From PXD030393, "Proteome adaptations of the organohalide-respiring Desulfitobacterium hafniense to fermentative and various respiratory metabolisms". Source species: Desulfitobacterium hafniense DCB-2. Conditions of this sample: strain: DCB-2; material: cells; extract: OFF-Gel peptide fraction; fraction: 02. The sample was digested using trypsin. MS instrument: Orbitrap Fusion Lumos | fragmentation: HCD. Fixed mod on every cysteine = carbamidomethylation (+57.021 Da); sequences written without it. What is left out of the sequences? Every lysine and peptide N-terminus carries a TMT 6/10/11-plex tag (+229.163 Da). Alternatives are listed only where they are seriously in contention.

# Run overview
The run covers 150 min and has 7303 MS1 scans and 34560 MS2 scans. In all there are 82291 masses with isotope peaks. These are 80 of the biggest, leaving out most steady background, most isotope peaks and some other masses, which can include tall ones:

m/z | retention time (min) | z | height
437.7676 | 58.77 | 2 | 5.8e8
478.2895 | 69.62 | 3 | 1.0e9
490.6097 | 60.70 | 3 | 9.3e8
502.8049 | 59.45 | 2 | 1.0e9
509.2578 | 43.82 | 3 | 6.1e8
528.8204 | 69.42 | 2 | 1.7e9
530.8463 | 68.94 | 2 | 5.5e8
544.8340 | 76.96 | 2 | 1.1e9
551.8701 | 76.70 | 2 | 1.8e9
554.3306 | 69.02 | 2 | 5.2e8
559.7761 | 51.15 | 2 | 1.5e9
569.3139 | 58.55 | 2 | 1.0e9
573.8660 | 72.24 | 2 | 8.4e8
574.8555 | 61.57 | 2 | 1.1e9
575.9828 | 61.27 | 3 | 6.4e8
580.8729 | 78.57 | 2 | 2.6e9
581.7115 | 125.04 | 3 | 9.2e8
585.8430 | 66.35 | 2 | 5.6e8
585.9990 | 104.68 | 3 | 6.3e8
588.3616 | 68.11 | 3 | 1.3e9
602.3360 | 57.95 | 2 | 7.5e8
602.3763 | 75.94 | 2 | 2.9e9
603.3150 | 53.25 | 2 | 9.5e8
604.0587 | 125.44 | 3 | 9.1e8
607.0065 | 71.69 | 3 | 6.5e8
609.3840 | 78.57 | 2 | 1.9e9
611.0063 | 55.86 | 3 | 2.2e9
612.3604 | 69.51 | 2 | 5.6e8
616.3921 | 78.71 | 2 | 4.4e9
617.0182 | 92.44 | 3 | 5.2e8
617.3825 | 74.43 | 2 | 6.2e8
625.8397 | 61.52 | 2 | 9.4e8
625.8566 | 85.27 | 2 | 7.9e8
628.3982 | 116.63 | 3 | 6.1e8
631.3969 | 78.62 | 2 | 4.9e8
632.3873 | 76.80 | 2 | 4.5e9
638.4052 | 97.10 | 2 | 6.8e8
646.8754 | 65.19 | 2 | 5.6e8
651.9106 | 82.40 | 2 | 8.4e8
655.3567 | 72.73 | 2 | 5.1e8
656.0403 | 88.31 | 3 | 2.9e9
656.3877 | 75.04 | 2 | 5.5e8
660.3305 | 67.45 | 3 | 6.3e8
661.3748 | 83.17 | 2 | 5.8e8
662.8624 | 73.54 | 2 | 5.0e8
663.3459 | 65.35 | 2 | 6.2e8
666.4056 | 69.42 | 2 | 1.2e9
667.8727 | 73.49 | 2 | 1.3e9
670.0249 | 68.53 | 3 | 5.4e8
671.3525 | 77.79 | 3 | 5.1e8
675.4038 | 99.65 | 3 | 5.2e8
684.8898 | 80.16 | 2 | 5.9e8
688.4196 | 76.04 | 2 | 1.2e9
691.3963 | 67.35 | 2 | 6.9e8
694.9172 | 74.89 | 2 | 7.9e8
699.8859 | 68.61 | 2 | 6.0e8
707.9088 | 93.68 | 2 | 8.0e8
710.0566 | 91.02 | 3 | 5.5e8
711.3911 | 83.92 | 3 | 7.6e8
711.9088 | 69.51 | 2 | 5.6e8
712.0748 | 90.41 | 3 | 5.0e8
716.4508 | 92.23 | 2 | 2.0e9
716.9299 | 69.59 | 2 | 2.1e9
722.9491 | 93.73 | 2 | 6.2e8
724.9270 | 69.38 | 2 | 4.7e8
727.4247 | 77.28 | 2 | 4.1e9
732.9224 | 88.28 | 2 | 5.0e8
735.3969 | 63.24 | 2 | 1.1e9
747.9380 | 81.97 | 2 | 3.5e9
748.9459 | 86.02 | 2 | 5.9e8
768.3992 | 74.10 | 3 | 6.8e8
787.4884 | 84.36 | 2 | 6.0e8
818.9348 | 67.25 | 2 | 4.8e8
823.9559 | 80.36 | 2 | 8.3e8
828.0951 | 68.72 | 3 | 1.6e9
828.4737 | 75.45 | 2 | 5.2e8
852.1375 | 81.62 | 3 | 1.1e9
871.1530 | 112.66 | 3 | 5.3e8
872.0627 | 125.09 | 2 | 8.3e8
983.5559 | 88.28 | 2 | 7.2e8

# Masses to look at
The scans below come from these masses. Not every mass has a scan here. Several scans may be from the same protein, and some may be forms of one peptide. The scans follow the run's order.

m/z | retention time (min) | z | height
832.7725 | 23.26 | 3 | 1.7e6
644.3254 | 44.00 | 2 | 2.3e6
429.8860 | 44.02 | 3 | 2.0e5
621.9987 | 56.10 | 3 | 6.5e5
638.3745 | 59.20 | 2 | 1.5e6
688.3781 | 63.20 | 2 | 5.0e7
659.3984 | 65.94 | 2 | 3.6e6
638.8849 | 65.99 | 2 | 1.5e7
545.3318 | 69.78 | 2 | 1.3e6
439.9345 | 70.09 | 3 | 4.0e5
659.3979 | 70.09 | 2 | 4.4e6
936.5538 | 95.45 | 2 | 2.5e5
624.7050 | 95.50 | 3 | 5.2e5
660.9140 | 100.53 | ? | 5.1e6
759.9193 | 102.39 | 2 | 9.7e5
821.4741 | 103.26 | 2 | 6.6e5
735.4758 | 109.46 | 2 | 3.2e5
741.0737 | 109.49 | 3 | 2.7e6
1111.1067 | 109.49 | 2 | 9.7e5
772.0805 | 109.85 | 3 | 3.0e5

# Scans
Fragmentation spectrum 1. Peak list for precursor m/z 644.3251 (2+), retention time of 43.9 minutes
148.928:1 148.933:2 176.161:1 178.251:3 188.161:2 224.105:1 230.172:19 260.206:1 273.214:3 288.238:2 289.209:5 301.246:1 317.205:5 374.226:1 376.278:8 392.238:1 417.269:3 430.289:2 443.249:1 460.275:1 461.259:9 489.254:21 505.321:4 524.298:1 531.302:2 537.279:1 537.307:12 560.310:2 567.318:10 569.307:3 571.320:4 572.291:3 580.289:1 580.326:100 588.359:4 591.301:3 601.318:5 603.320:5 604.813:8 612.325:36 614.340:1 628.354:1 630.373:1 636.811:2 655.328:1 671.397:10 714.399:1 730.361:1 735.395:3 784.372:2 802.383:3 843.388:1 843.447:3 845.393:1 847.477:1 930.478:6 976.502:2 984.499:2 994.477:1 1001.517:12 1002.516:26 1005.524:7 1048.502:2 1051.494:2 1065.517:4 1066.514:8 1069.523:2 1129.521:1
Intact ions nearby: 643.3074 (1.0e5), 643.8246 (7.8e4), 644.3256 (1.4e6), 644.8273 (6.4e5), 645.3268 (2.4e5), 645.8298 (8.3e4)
Ions assigned:
y1+ +K	376.278
y2+ +E	505.321
b1+ +S	317.205
b2+ +G	374.226
b3+ +D	489.254
y3-CH4SO+	588.359
y4-CH4SO+	735.395
b4-CH4SO+	572.291
a1+	289.209
a3+	461.259
prec-CH4SO++	612.325
tag ion	230.172
Ranking:
1) SGDM[+15.9949]M[+15.9949]EK | 0.90
Protein: Prokaryotic membrane lipoprotein lipid attachment site profile (Dhaf_4593, B8FWU6)

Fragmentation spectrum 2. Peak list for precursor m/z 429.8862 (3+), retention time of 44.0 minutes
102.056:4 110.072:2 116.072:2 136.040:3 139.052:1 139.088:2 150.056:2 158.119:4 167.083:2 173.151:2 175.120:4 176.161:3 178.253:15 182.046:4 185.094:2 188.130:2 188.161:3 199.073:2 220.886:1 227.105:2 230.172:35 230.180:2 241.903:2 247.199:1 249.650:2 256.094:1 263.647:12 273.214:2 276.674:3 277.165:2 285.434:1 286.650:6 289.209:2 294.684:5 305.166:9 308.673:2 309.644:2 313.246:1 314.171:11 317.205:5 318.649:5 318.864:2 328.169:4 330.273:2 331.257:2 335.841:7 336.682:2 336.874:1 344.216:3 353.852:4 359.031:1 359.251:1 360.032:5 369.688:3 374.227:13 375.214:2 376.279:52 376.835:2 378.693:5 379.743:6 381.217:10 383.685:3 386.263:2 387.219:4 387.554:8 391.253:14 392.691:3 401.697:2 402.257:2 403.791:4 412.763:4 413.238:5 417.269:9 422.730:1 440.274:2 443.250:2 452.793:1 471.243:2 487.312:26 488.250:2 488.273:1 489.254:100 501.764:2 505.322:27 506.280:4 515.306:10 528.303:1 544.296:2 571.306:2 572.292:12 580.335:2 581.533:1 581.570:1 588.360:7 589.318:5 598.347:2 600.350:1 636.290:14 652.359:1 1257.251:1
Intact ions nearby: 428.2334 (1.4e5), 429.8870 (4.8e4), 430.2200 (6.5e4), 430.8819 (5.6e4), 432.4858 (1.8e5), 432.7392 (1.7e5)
Same neutral mass as scan 1, at another charge and at about the same time. Recurring here: that scan's b1+, b2+, b3+, y1+ and y2+.
Ions assigned:
y1+ +K	376.279
y2+ +E	505.322
y3+ +M[+15.9949]	652.359
b1+ +S	317.205
b2+ +G	374.227
b3+ +D	489.254
b4+ +M[+15.9949]	636.290
y1-NH3+	359.251
y2-H2O+	487.312
y3-CH4SO+	588.360
b3-H2O+	471.243
b4-CH4SO+	572.292
a1+	289.209
imm(E)	102.056
tag ion	230.172
Ranking:
1) SGDM[+15.9949]M[+15.9949]EK | 0.99
Protein: Prokaryotic membrane lipoprotein lipid attachment site profile (Dhaf_4593, B8FWU6)

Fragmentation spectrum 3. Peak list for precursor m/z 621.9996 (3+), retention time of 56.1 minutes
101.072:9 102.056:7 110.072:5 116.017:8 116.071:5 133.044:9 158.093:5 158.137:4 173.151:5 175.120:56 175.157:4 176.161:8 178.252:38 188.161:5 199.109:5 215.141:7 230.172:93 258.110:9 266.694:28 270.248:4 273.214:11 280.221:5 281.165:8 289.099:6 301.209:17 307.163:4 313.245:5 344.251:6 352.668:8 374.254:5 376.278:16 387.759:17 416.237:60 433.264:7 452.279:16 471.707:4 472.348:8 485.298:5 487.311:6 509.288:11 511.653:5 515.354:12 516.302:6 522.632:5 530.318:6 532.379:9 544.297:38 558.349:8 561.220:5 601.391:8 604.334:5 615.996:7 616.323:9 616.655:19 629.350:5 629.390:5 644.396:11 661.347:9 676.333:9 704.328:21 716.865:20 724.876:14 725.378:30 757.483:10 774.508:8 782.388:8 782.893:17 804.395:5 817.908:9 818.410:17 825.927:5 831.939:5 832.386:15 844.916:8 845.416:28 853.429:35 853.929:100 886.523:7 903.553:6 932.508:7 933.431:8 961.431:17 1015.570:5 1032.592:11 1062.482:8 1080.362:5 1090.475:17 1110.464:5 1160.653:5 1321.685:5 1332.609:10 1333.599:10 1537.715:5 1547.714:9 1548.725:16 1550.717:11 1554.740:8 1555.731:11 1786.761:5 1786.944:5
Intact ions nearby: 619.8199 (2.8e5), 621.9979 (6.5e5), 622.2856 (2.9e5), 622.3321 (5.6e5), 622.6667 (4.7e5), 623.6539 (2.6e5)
Ions assigned:
y1+ +R	175.120
y2+ +K	532.379
y2++	266.694
y4+ +LE	774.508
y4++	387.759
y5+ +E	903.553
y5++	452.279
y6+ +E	1032.592
y7+ +Q	1160.653
y9++ +QC	724.876
y10++ +D	782.388
b1+ +A	301.209
b2+ +D	416.237
b3+ +Q	544.297
b4+ +C	704.328
b5+ +Q	832.386
b6+ +E	961.431
b7+ +E	1090.475
b9+ +LE	1332.609
y1-NH3+	158.093
y2-NH3+	515.354
y3-NH3+	644.396
y4-NH3+	757.483
y5-NH3+	886.523
y6-NH3+	1015.570
a1+	273.214
a3+	516.302
a4+	676.333
a5+	804.395
a6+	933.431
a7+	1062.482
prec-H2O+++	615.996
prec-NH3+++	616.323
imm(Q)	101.072
imm(E)	102.056
imm(C(cam))	133.044
tag ion	230.172
prec-NH3+++ isotope	616.655
Ranking:
1) ADQCQEELEKR | 0.99
Protein: UvrABC system protein A (Dhaf_2265, B8FST5)

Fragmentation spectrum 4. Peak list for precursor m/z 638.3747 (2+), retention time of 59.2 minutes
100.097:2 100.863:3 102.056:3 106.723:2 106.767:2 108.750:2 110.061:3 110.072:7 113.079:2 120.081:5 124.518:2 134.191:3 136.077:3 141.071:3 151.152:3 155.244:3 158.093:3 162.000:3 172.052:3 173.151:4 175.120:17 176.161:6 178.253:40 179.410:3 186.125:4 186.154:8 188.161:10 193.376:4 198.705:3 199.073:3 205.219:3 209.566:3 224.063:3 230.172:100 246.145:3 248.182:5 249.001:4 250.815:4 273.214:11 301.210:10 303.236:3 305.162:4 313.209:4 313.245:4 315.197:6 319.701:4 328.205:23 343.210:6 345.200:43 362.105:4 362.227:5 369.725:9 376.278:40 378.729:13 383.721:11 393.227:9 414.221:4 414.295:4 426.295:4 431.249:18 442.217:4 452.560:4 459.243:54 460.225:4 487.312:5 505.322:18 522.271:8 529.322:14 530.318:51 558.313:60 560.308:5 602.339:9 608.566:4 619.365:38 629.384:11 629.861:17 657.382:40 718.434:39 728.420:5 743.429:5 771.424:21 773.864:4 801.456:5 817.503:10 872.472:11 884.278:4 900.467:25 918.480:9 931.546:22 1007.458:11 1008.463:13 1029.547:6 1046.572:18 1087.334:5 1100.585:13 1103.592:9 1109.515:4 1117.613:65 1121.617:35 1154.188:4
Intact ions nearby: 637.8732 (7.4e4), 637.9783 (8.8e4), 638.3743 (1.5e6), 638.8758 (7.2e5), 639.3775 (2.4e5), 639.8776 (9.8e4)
Ions assigned:
y1+ +K	376.278
y2+ +E	505.322
y3+ +N	619.365
y4+ +V	718.434
y5+ +V	817.503
y6+ +N	931.546
b1+ +D	345.200
b2+ +N	459.243
b3+ +V	558.313
b4+ +V	657.382
b5+ +N	771.424
b6+ +E	900.467
y2-H2O+	487.312
y3-NH3+	602.339
b2-NH3+	442.217
a2+	431.249
a3+	530.318
a4+	629.384
a5+	743.429
a6+	872.472
prec-NH3++	629.861
imm(E)	102.056
tag ion	230.172
Ranking:
1) DNVVNEK | 0.99
Protein: UvrABC system protein A (Dhaf_2265, B8FST5)

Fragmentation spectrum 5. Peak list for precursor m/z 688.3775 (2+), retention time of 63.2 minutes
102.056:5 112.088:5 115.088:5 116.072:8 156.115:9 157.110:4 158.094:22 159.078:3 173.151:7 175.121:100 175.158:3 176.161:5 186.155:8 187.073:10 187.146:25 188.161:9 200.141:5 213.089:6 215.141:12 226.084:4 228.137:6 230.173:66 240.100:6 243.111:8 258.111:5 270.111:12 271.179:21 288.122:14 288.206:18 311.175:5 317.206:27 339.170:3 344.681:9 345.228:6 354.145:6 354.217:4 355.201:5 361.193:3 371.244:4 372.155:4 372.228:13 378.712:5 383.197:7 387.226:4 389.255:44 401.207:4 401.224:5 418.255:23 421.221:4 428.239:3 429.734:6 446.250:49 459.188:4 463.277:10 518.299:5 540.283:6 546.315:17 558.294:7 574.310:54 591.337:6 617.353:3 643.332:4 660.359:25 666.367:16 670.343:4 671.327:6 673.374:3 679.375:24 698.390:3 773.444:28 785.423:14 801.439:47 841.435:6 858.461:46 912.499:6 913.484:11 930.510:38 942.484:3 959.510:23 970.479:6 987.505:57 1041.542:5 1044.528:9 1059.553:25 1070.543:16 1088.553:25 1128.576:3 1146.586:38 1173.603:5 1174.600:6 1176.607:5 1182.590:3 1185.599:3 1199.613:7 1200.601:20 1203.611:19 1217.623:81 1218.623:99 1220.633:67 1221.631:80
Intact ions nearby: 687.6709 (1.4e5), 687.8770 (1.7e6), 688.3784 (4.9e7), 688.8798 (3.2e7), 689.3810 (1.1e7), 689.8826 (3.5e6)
Ions assigned:
y1+ +R	175.121
y2+ +L	288.206
y3+ +T	389.255
y4+ +E	518.299
y8+	930.510
y9+ +E	1059.553
b1+ +S	317.206
b2+ +E	446.250
b3+ +Q	574.310
b5+ +NI	801.439
b6+ +G	858.461
b7+ +E	987.505
b8+ +T	1088.553
y1-H2O+	157.110
y1-NH3+	158.094
y2-NH3+	271.179
y3-H2O+	371.244
y3-NH3+	372.228
y5-NH3+	558.294
y7-NH3+	785.423
y8-H2O+	912.499
y8-NH3+	913.484
y9-H2O+	1041.542
b2-H2O+	428.239
b4-H2O+	670.343
b4-NH3+	671.327
b6-NH3+	841.435
b7-NH3+	970.479
b8-H2O+	1070.543
a2+	418.255
a3+	546.315
a5+	773.444
a7+	959.510
prec-H2O++	679.375
GE-CO internal	159.078
GE internal	187.073
TL-CO internal	187.146
NI-CO internal	200.141
TL internal	215.141
NI internal	228.137
EQ-H2O internal	240.100
QN internal	243.111
EQ internal	258.111
GET-H2O internal	270.111
GET internal	288.122
EQN-H2O internal	354.145
EQN internal	372.155
IGET internal	401.207
imm(E)	102.056
imm(R-NH3)	112.088
tag ion	230.173
Ranking:
1) SEQNIGETLR | 0.99
Protein: ATP-dependent Clp protease ATP-binding subunit ClpX (clpX, B8FVI0)

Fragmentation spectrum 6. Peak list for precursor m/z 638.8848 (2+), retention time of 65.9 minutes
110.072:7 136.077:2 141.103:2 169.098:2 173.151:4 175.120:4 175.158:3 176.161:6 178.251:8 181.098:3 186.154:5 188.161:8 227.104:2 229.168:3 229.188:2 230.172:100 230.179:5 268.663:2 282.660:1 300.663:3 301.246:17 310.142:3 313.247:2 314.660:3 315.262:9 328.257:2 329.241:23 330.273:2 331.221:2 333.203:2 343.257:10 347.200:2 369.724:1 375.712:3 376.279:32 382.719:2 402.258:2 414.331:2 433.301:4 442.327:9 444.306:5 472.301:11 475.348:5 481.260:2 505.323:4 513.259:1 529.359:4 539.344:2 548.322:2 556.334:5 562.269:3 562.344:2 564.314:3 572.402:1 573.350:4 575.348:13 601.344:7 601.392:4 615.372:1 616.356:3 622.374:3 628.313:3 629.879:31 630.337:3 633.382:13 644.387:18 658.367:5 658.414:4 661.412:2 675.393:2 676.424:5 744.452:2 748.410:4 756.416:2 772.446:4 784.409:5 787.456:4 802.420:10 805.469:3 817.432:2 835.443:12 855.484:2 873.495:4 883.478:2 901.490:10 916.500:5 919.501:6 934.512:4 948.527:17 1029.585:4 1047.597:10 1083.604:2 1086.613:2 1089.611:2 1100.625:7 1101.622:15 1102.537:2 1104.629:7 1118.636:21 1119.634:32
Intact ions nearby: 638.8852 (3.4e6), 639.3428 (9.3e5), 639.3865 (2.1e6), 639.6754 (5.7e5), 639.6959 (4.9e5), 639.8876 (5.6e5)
Ions assigned:
y1+ +K	376.279
y2+ +E	505.323
y3+ +Q	633.382
y4+ +D	748.410
y5+ +S	835.443
y6+ +L	948.527
b1+ +V	329.241
b2+ +L	442.327
b3+ +S	529.359
b4+ +D	644.387
b5+ +Q	772.446
b6+ +E	901.490
y3-H2O+	615.372
y3-NH3+	616.356
y5-H2O+	817.432
b6-H2O+	883.478
a1+	301.246
a2+	414.331
a5+	744.452
a6+	873.495
prec-H2O++	629.879
tag ion	230.172
Ranking:
1) VLSDQEK | 0.99
Protein: Cell division protein (Dhaf_2994, B8FYU4)

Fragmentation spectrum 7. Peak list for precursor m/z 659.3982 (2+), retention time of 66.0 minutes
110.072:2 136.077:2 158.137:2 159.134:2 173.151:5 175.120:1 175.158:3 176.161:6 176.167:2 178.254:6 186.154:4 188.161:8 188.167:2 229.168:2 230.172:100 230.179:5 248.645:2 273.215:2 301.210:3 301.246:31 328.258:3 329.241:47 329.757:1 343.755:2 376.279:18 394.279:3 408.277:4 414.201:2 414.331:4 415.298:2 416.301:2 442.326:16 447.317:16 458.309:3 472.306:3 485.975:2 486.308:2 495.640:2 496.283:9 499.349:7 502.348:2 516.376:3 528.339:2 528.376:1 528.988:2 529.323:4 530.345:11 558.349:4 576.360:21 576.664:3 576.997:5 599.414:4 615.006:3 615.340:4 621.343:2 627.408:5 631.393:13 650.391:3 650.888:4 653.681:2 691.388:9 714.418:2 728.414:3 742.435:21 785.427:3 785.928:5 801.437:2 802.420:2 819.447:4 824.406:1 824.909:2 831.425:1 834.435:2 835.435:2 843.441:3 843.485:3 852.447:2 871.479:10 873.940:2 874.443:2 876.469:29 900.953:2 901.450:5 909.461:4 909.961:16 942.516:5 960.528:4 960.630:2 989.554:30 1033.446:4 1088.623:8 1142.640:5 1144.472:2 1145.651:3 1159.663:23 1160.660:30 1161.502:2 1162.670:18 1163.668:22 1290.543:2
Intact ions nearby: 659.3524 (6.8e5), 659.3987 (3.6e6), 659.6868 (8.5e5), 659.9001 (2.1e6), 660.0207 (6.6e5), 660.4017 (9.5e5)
Ions assigned:
y1+ +K	376.279
y2+ +A	447.317
y3+ +E	576.360
y4+ +D	691.388
y5+ +Q	819.447
y6+ +G	876.469
y7+ +I	989.554
b1+ +V	329.241
b2+ +I	442.326
b3+ +G	499.349
b4+ +Q	627.408
b5+ +D	742.435
b6+ +E	871.479
b7+ +A	942.516
y3-H2O+	558.349
y5-H2O+	801.437
y5-NH3+	802.420
a1+	301.246
a2+	414.331
a4+	599.414
a6+	843.485
prec-H2O++	650.391
prec-NH3++	650.888
IGQD internal	414.201
tag ion	230.172
Ranking:
1) VIGQDEAK | 0.99
Protein: ATP-dependent Clp protease ATP-binding subunit ClpX (clpX, B8FVI0)

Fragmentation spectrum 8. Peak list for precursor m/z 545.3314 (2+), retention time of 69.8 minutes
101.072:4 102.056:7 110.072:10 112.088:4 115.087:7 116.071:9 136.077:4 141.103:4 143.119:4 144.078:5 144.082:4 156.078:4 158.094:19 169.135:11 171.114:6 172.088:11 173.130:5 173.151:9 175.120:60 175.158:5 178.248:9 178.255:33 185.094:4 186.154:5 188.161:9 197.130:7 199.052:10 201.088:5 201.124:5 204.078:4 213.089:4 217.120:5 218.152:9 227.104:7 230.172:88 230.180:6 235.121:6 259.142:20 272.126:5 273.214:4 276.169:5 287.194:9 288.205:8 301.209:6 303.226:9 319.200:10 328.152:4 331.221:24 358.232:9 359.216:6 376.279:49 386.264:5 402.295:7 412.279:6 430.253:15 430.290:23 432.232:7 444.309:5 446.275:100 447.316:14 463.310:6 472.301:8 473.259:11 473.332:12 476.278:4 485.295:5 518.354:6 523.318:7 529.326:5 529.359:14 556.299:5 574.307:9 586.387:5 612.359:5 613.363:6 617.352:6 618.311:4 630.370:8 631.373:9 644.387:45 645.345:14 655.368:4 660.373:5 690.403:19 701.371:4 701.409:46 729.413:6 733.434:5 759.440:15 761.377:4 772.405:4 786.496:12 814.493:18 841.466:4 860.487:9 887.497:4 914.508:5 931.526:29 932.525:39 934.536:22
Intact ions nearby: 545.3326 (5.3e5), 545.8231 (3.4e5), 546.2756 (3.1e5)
Ions assigned:
y1+ +R	175.120
y2+ +T	276.169
y4+ +GL	446.275
y6+ +VD	660.373
y7+ +V	759.440
b1+ +T	331.221
b2+ +V	430.290
b3+ +V	529.359
b4+ +D	644.387
b5+ +G	701.409
b6+ +L	814.493
y1-NH3+	158.094
y2-NH3+	259.142
b2-H2O+	412.279
a1+	303.226
a2+	402.295
a6+	786.496
VDG internal	272.126
imm(R-NH3)	112.088
tag ion	230.172
Ranking:
1) TVVDGLTR | 0.99
Protein: Cell division protein (Dhaf_2994, B8FYU4)

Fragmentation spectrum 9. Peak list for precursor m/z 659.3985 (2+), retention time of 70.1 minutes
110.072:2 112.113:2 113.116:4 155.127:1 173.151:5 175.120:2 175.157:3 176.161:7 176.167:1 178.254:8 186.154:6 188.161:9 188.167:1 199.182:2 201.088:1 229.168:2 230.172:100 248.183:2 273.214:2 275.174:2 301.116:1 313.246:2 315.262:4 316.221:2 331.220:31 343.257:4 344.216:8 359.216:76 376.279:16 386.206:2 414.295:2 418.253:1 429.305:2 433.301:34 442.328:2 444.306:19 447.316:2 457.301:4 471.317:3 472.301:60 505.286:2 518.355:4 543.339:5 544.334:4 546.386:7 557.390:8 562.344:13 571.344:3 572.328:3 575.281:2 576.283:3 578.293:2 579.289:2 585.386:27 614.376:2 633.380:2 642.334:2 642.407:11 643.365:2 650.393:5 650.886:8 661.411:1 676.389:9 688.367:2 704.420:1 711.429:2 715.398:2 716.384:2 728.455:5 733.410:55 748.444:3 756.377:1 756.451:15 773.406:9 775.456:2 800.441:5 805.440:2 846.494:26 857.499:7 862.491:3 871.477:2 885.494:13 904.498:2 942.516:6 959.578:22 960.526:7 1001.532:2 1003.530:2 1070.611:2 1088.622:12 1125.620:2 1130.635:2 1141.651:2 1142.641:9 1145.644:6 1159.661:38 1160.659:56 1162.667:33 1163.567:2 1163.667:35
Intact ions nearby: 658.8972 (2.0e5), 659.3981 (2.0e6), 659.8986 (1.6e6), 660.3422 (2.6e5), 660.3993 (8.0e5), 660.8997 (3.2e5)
Ions assigned:
y1+ +K	376.279
y2+ +G	433.301
y3+ +E	562.344
y4+ +N	676.389
y5+ +G	733.410
y6+ +I	846.494
y7+ +L	959.578
b1+ +E	359.216
b2+ +L	472.301
b3+ +I	585.386
b4+ +G	642.407
b5+ +N	756.451
b6+ +E	885.494
b7+ +G	942.516
y3-H2O+	544.334
y5-H2O+	715.398
y5-NH3+	716.384
a1+	331.220
a2+	444.306
a3+	557.390
a5+	728.455
a6+	857.499
prec-H2O++	650.393
prec-NH3++	650.886
GNE internal	301.116
tag ion	230.172
Ranking:
1) ELIGNEGK | 0.99
Protein: UvrABC system protein A (Dhaf_2265, B8FST5)

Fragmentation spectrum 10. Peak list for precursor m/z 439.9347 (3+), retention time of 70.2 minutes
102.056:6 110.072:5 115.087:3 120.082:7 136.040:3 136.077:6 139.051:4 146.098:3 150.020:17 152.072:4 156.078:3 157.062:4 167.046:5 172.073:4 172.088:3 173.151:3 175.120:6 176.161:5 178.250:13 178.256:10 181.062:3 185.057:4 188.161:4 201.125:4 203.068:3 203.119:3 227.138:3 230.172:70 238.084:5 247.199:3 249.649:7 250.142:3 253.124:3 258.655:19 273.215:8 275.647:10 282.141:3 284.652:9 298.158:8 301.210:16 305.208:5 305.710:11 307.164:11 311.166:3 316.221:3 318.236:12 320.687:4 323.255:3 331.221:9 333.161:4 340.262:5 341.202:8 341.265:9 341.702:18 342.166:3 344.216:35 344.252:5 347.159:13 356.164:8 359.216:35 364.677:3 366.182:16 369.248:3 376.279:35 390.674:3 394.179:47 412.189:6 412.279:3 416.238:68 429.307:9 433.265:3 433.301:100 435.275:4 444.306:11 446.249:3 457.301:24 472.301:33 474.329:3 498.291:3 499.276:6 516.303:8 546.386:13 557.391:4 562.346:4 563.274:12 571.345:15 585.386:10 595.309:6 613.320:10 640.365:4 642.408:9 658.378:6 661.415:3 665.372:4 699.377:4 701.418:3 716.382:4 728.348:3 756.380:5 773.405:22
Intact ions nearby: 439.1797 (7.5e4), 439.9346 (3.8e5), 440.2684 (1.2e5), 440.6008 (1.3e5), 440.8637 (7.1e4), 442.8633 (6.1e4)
Same neutral mass as scan 9, at another charge and at about the same time. Recurring here: that scan's b1+, b2+, b3+, b4+, y1+, y2+ and y3+.
Ions assigned:
y1+ +K	376.279
y2+ +G	433.301
y3+ +E	562.346
b1+ +E	359.216
b2+ +L	472.301
b3+ +I	585.386
b4+ +G	642.408
y4-H2O+	658.378
y5-NH3+	716.382
a1+	331.221
a2+	444.306
a3+	557.391
imm(E)	102.056
tag ion	230.172
Ranking:
1) ELIGNEGK | 0.99
Protein: UvrABC system protein A (Dhaf_2265, B8FST5)

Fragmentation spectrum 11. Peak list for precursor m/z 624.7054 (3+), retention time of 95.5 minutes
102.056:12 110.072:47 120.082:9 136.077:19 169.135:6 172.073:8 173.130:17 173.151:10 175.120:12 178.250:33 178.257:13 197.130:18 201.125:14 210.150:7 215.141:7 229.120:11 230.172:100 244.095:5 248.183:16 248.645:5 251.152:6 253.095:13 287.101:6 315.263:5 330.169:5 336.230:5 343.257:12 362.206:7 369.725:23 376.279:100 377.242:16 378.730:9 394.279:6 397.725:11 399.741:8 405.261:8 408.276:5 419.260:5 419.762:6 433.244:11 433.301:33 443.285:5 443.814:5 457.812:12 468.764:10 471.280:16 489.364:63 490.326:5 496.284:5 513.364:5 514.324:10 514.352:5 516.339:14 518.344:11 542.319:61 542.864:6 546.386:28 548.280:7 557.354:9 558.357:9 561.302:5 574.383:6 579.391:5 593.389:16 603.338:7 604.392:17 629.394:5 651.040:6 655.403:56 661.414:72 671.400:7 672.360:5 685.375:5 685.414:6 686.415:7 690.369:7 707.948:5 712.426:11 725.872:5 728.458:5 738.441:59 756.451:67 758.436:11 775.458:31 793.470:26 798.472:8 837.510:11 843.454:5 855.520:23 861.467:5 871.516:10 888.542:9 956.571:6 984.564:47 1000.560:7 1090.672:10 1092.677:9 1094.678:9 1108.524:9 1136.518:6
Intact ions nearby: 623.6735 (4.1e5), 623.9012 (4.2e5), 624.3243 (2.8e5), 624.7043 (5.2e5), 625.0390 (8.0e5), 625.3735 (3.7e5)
Ions assigned:
y1+ +K	376.279
y2+ +I	489.364
y3+ +D	604.392
y4+ +G	661.414
y5+ +N	775.458
y6+ +L	888.542
b3+ +PGS	471.280
b4+ +A	542.319
b5+ +L	655.403
b6+ +T	756.451
b7+ +V	855.520
b8+ +E	984.564
y5-NH3+	758.436
y6-NH3+	871.516
y7-NH3+	1000.560
b6-H2O+	738.441
b7-H2O+	837.510
a3+	443.285
a4+	514.324
a6+	728.458
a8+	956.571
NG internal	172.073
TV-CO internal	173.130
LT-H2O internal	197.130
TV internal	201.125
LT internal	215.141
VE internal	229.120
NGD internal	287.101
TVE internal	330.169
imm(E)	102.056
tag ion	230.172
Ranking:
1) PGSALTVELNGDIK | 0.99
Protein: Cell division protein (Dhaf_2994, B8FYU4)

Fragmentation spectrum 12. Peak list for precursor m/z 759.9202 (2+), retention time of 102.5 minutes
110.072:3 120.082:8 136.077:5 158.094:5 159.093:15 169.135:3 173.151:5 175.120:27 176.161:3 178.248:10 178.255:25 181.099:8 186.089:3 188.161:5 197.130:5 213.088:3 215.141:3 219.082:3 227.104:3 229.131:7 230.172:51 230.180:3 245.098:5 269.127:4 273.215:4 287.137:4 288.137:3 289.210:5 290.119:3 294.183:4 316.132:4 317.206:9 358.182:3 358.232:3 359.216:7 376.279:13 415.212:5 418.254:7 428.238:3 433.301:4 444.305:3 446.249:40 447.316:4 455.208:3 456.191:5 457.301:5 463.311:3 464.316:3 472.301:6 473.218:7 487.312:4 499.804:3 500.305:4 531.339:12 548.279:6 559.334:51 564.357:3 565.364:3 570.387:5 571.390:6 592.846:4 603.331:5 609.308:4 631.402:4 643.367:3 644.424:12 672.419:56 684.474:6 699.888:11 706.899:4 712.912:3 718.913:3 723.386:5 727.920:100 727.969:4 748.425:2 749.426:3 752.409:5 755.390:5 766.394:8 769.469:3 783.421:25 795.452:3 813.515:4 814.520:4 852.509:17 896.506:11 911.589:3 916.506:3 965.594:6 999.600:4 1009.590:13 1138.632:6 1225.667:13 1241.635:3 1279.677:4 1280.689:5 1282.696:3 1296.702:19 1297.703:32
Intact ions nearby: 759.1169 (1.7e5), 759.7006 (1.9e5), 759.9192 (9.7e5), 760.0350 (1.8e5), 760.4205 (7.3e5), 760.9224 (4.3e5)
Ions assigned:
y1+ +R	175.120
y4+ +IWE	603.331
b1+ +S	317.206
b2+ +E	446.249
b3+ +L	559.334
b4+ +I	672.419
b5+ +P	769.469
b6+ +M[+15.9949]	916.506
y1-NH3+	158.094
y2-NH3+	287.137
y3-NH3+	473.218
y6-CH4SO+	783.421
y6-H2O++	415.212
y7-CH4SO+	896.506
y8-CH4SO+	1009.590
y9-CH4SO+	1138.632
b2-H2O+	428.238
b6-CH4SO+	852.509
b7-CH4SO+	965.594
a1+	289.210
a2+	418.254
a3+	531.339
a4+	644.424
prec-CH4SO++	727.920
IPM[+15.9949] internal	358.182
imm(W)	159.093
tag ion	230.172
Ranking:
1) SELIPM[+15.9949]IWER | 0.99
Protein: Cell division protein (Dhaf_2994, B8FYU4)

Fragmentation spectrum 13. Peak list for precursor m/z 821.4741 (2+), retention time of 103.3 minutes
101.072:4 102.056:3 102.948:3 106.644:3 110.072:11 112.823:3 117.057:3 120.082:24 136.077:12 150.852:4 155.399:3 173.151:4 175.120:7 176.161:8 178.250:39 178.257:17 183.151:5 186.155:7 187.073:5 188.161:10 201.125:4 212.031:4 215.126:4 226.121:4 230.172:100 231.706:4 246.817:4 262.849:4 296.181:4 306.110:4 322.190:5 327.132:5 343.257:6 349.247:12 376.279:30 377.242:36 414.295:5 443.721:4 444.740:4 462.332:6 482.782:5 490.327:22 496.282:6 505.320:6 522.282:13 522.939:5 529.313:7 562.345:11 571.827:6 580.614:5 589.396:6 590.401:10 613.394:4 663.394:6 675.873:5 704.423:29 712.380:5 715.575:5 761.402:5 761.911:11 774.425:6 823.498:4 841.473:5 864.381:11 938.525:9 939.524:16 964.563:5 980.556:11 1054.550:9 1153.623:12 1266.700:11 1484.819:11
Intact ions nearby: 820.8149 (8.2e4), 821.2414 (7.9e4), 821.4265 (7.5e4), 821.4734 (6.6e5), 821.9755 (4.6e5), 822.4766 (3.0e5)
Ions assigned:
y1+ +K	376.279
y2+ +E	505.320
y3+ +G	562.345
y4+ +T	663.394
y6+ +FQ	938.525
b1+ +F	377.242
b2+ +L	490.327
b3+ +V	589.396
b4+ +D	704.423
y5-NH3+	774.425
a1+	349.247
a2+	462.332
imm(Q)	101.072
imm(E)	102.056
imm(F)	120.082
tag ion	230.172
Ranking:
1) FLVDFQTGEK | 0.99
Protein: Cell division protein (Dhaf_2994, B8FYU4)

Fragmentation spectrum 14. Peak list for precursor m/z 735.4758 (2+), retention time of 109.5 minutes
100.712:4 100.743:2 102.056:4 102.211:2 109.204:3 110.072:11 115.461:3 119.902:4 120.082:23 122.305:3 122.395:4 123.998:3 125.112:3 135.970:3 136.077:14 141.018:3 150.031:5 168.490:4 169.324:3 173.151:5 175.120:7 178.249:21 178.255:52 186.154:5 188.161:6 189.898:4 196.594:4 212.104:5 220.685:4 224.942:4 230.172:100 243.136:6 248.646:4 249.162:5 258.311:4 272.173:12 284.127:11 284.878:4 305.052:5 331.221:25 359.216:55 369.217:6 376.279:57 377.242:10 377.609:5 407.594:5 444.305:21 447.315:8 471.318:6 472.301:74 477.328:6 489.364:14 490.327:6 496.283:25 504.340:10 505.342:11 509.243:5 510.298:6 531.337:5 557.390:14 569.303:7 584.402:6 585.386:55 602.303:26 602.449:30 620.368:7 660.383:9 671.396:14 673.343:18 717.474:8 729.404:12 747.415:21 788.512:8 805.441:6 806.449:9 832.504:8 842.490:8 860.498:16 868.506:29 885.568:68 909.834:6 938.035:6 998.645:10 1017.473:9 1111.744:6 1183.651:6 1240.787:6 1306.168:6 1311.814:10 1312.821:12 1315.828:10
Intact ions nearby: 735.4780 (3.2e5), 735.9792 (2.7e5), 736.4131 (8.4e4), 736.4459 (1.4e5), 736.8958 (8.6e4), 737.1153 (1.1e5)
Ions assigned:
y1+ +K	376.279
y2+ +L	489.364
y3+ +L	602.449
y4+ +D	717.474
y5+ +A	788.512
y6+ +P	885.568
y7+ +L	998.645
y8+ +L	1111.744
b1+ +E	359.216
b2+ +L	472.301
b3+ +L	585.386
b6+ +PAD	868.506
a1+	331.221
a2+	444.305
a3+	557.390
PAD internal	284.127
PADLL internal	510.298
imm(E)	102.056
tag ion	230.172
Ranking:
1) ELLPADLLK | 0.99
Protein: ATP-dependent Clp protease ATP-binding subunit ClpX (clpX, B8FVI0)

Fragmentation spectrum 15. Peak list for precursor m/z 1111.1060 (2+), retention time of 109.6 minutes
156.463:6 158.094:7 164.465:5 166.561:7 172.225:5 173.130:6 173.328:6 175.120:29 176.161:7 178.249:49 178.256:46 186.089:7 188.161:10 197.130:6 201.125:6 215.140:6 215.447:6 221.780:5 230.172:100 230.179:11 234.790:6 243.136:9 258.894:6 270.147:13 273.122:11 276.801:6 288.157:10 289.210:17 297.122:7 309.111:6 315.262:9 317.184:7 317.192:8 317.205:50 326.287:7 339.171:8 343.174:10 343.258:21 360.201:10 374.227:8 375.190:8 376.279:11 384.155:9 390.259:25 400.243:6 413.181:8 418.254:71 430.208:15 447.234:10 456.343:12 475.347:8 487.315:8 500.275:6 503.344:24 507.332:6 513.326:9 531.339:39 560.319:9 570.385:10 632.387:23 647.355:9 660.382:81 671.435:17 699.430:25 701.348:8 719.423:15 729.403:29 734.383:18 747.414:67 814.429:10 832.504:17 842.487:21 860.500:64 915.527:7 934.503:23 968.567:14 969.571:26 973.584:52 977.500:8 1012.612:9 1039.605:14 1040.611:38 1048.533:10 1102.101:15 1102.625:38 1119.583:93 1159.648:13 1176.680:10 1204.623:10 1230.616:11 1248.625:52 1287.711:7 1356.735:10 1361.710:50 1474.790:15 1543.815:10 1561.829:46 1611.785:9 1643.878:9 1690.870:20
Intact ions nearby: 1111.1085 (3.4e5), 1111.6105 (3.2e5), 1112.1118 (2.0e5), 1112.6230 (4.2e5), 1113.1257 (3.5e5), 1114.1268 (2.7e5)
Ions assigned:
y1+ +R	175.120
y3+ +GQ	360.201
y4+ +S	447.234
y5+ +L	560.319
y6+ +S	647.355
y7+ +S	734.383
y9+ +SL	934.503
y11+ +GQ	1119.583
y12+ +E	1248.625
y13+ +L	1361.710
y14+ +L	1474.790
y15+ +S	1561.829
y16+ +E	1690.870
b1+ +S	317.205
b2+ +T	418.254
b3+ +I	531.339
b4+ +E	660.382
b5+ +S	747.414
b6+ +L	860.500
b7+ +L	973.584
b8+ +E	1102.625
b9+ +G	1159.648
b10+ +Q	1287.711
y1-NH3+	158.094
y3-NH3+	343.174
y4-NH3+	430.208
y12-H2O+	1230.616
y15-H2O+	1543.815
b2-H2O+	400.243
b3-H2O+	513.326
b5-H2O+	729.403
b6-H2O+	842.487
b11-H2O+	1356.735
b14-H2O+	1643.878
a1+	289.210
a2+	390.259
a3+	503.344
a4+	632.387
a5+	719.423
a6+	832.504
prec-H2O++	1102.101
SL-CO internal	173.130
GQ internal	186.089
TI-H2O internal	197.130
SL internal	201.125
TI internal	215.140
IE internal	243.136
SLS-H2O internal	270.147
GQS internal	273.122
SLS internal	288.157
SLSS internal	375.190
tag ion	230.172
Ranking:
1) STIESLLEGQSLSSLSGQR | 0.99
Protein: Cell division protein (Dhaf_2994, B8FYU4)

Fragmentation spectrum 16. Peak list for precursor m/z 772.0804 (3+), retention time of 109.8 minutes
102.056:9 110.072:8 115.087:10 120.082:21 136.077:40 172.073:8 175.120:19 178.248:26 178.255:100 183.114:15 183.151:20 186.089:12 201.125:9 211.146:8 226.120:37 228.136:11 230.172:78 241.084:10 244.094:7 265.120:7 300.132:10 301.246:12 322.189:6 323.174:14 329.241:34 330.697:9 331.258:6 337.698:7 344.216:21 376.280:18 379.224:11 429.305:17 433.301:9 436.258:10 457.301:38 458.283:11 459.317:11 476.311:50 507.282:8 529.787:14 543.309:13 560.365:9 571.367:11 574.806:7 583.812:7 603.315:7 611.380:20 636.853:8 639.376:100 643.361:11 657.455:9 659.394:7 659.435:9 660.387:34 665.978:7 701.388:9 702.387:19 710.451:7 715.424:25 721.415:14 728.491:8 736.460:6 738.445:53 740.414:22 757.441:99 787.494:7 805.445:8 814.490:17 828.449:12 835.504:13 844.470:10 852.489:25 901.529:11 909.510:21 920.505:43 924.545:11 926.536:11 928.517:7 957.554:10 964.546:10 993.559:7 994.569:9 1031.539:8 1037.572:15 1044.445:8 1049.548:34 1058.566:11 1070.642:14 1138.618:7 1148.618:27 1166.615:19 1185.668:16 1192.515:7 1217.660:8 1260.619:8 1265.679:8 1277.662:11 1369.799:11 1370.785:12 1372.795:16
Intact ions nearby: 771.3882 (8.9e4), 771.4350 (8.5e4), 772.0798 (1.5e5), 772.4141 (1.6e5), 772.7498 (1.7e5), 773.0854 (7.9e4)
Ions assigned:
y1+ +R	175.120
y2+ +F	322.189
y5+ +PQI	660.387
y5++	330.697
y6+ +P	757.441
y6++	379.224
y7+ +Y	920.505
y8+ +E	1049.548
y9+ +V	1148.618
y10+ +E	1277.662
b1+ +V	329.241
b2+ +F	476.311
b3+ +Y	639.376
b4+ +V	738.445
b5+ +N	852.489
b6+ +G	909.510
b7+ +Q	1037.572
b8+ +E	1166.615
b9+ +V	1265.679
y5-NH3+	643.361
y6-NH3+	740.414
y8-H2O+	1031.539
a1+	301.246
a3+	611.380
a4+	710.451
a8+	1138.618
NG internal	172.073
GQ internal	186.089
PQ internal	226.120
NGQ internal	300.132
PPQ internal	323.174
PPQI internal	436.258
imm(E)	102.056
imm(F)	120.082
imm(Y)	136.077
tag ion	230.172
Ranking:
1) VFYVNGQEVEYPPQIFR | 0.99
Protein: Cell division protein (Dhaf_2994, B8FYU4)

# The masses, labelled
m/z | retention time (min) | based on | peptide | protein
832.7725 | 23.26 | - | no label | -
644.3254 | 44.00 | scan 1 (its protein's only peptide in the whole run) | SGDM[+15.9949]M[+15.9949]EK | Prokaryotic membrane lipoprotein lipid attachment site profile (B8FWU6) (rests on one peptide)
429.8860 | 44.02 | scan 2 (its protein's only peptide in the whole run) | SGDM[+15.9949]M[+15.9949]EK | Prokaryotic membrane lipoprotein lipid attachment site profile (B8FWU6) (rests on one peptide)
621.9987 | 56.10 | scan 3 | ADQCQEELEKR | UvrABC system protein A (B8FST5)
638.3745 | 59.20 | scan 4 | DNVVNEK | UvrABC system protein A (B8FST5)
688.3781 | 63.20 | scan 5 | SEQNIGETLR | clpX
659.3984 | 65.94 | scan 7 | VIGQDEAK | clpX
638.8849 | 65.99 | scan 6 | VLSDQEK | Cell division protein (B8FYU4)
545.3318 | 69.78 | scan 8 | TVVDGLTR | Cell division protein (B8FYU4)
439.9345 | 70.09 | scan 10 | ELIGNEGK | UvrABC system protein A (B8FST5)
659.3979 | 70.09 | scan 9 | ELIGNEGK | UvrABC system protein A (B8FST5)
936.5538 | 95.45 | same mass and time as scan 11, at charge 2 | PGSALTVELNGDIK | Cell division protein (B8FYU4)
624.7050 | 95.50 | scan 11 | PGSALTVELNGDIK | Cell division protein (B8FYU4)
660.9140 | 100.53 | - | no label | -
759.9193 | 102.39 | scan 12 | SELIPM[+15.9949]IWER | Cell division protein (B8FYU4)
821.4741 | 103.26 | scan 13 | FLVDFQTGEK | Cell division protein (B8FYU4)
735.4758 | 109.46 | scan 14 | ELLPADLLK | clpX
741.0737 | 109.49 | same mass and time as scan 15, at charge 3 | STIESLLEGQSLSSLSGQR | Cell division protein (B8FYU4)
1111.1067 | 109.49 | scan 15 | STIESLLEGQSLSSLSGQR | Cell division protein (B8FYU4)
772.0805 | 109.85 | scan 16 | VFYVNGQEVEYPPQIFR | Cell division protein (B8FYU4)

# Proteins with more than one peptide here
- Scans 3, 4, 9 and 10: 3 peptides of UvrABC system protein A (Dhaf_2265, B8FST5). These scans cover residues 123-133, 182-188 and 727-734 of its 820 residues.
- Scans 5, 7 and 14: 3 peptides of ATP-dependent Clp protease ATP-binding subunit ClpX (clpX, B8FVI0). These scans cover residues 75-82 and 274-292 of its 421 residues.
- Scans 6, 8, 11, 12, 13, 15 and 16: 7 peptides of Cell division protein (Dhaf_2994, B8FYU4). These scans cover residues 93-102, 135-153, 169-176, 250-259, 422-435, 606-622 and 629-635 of its 704 residues.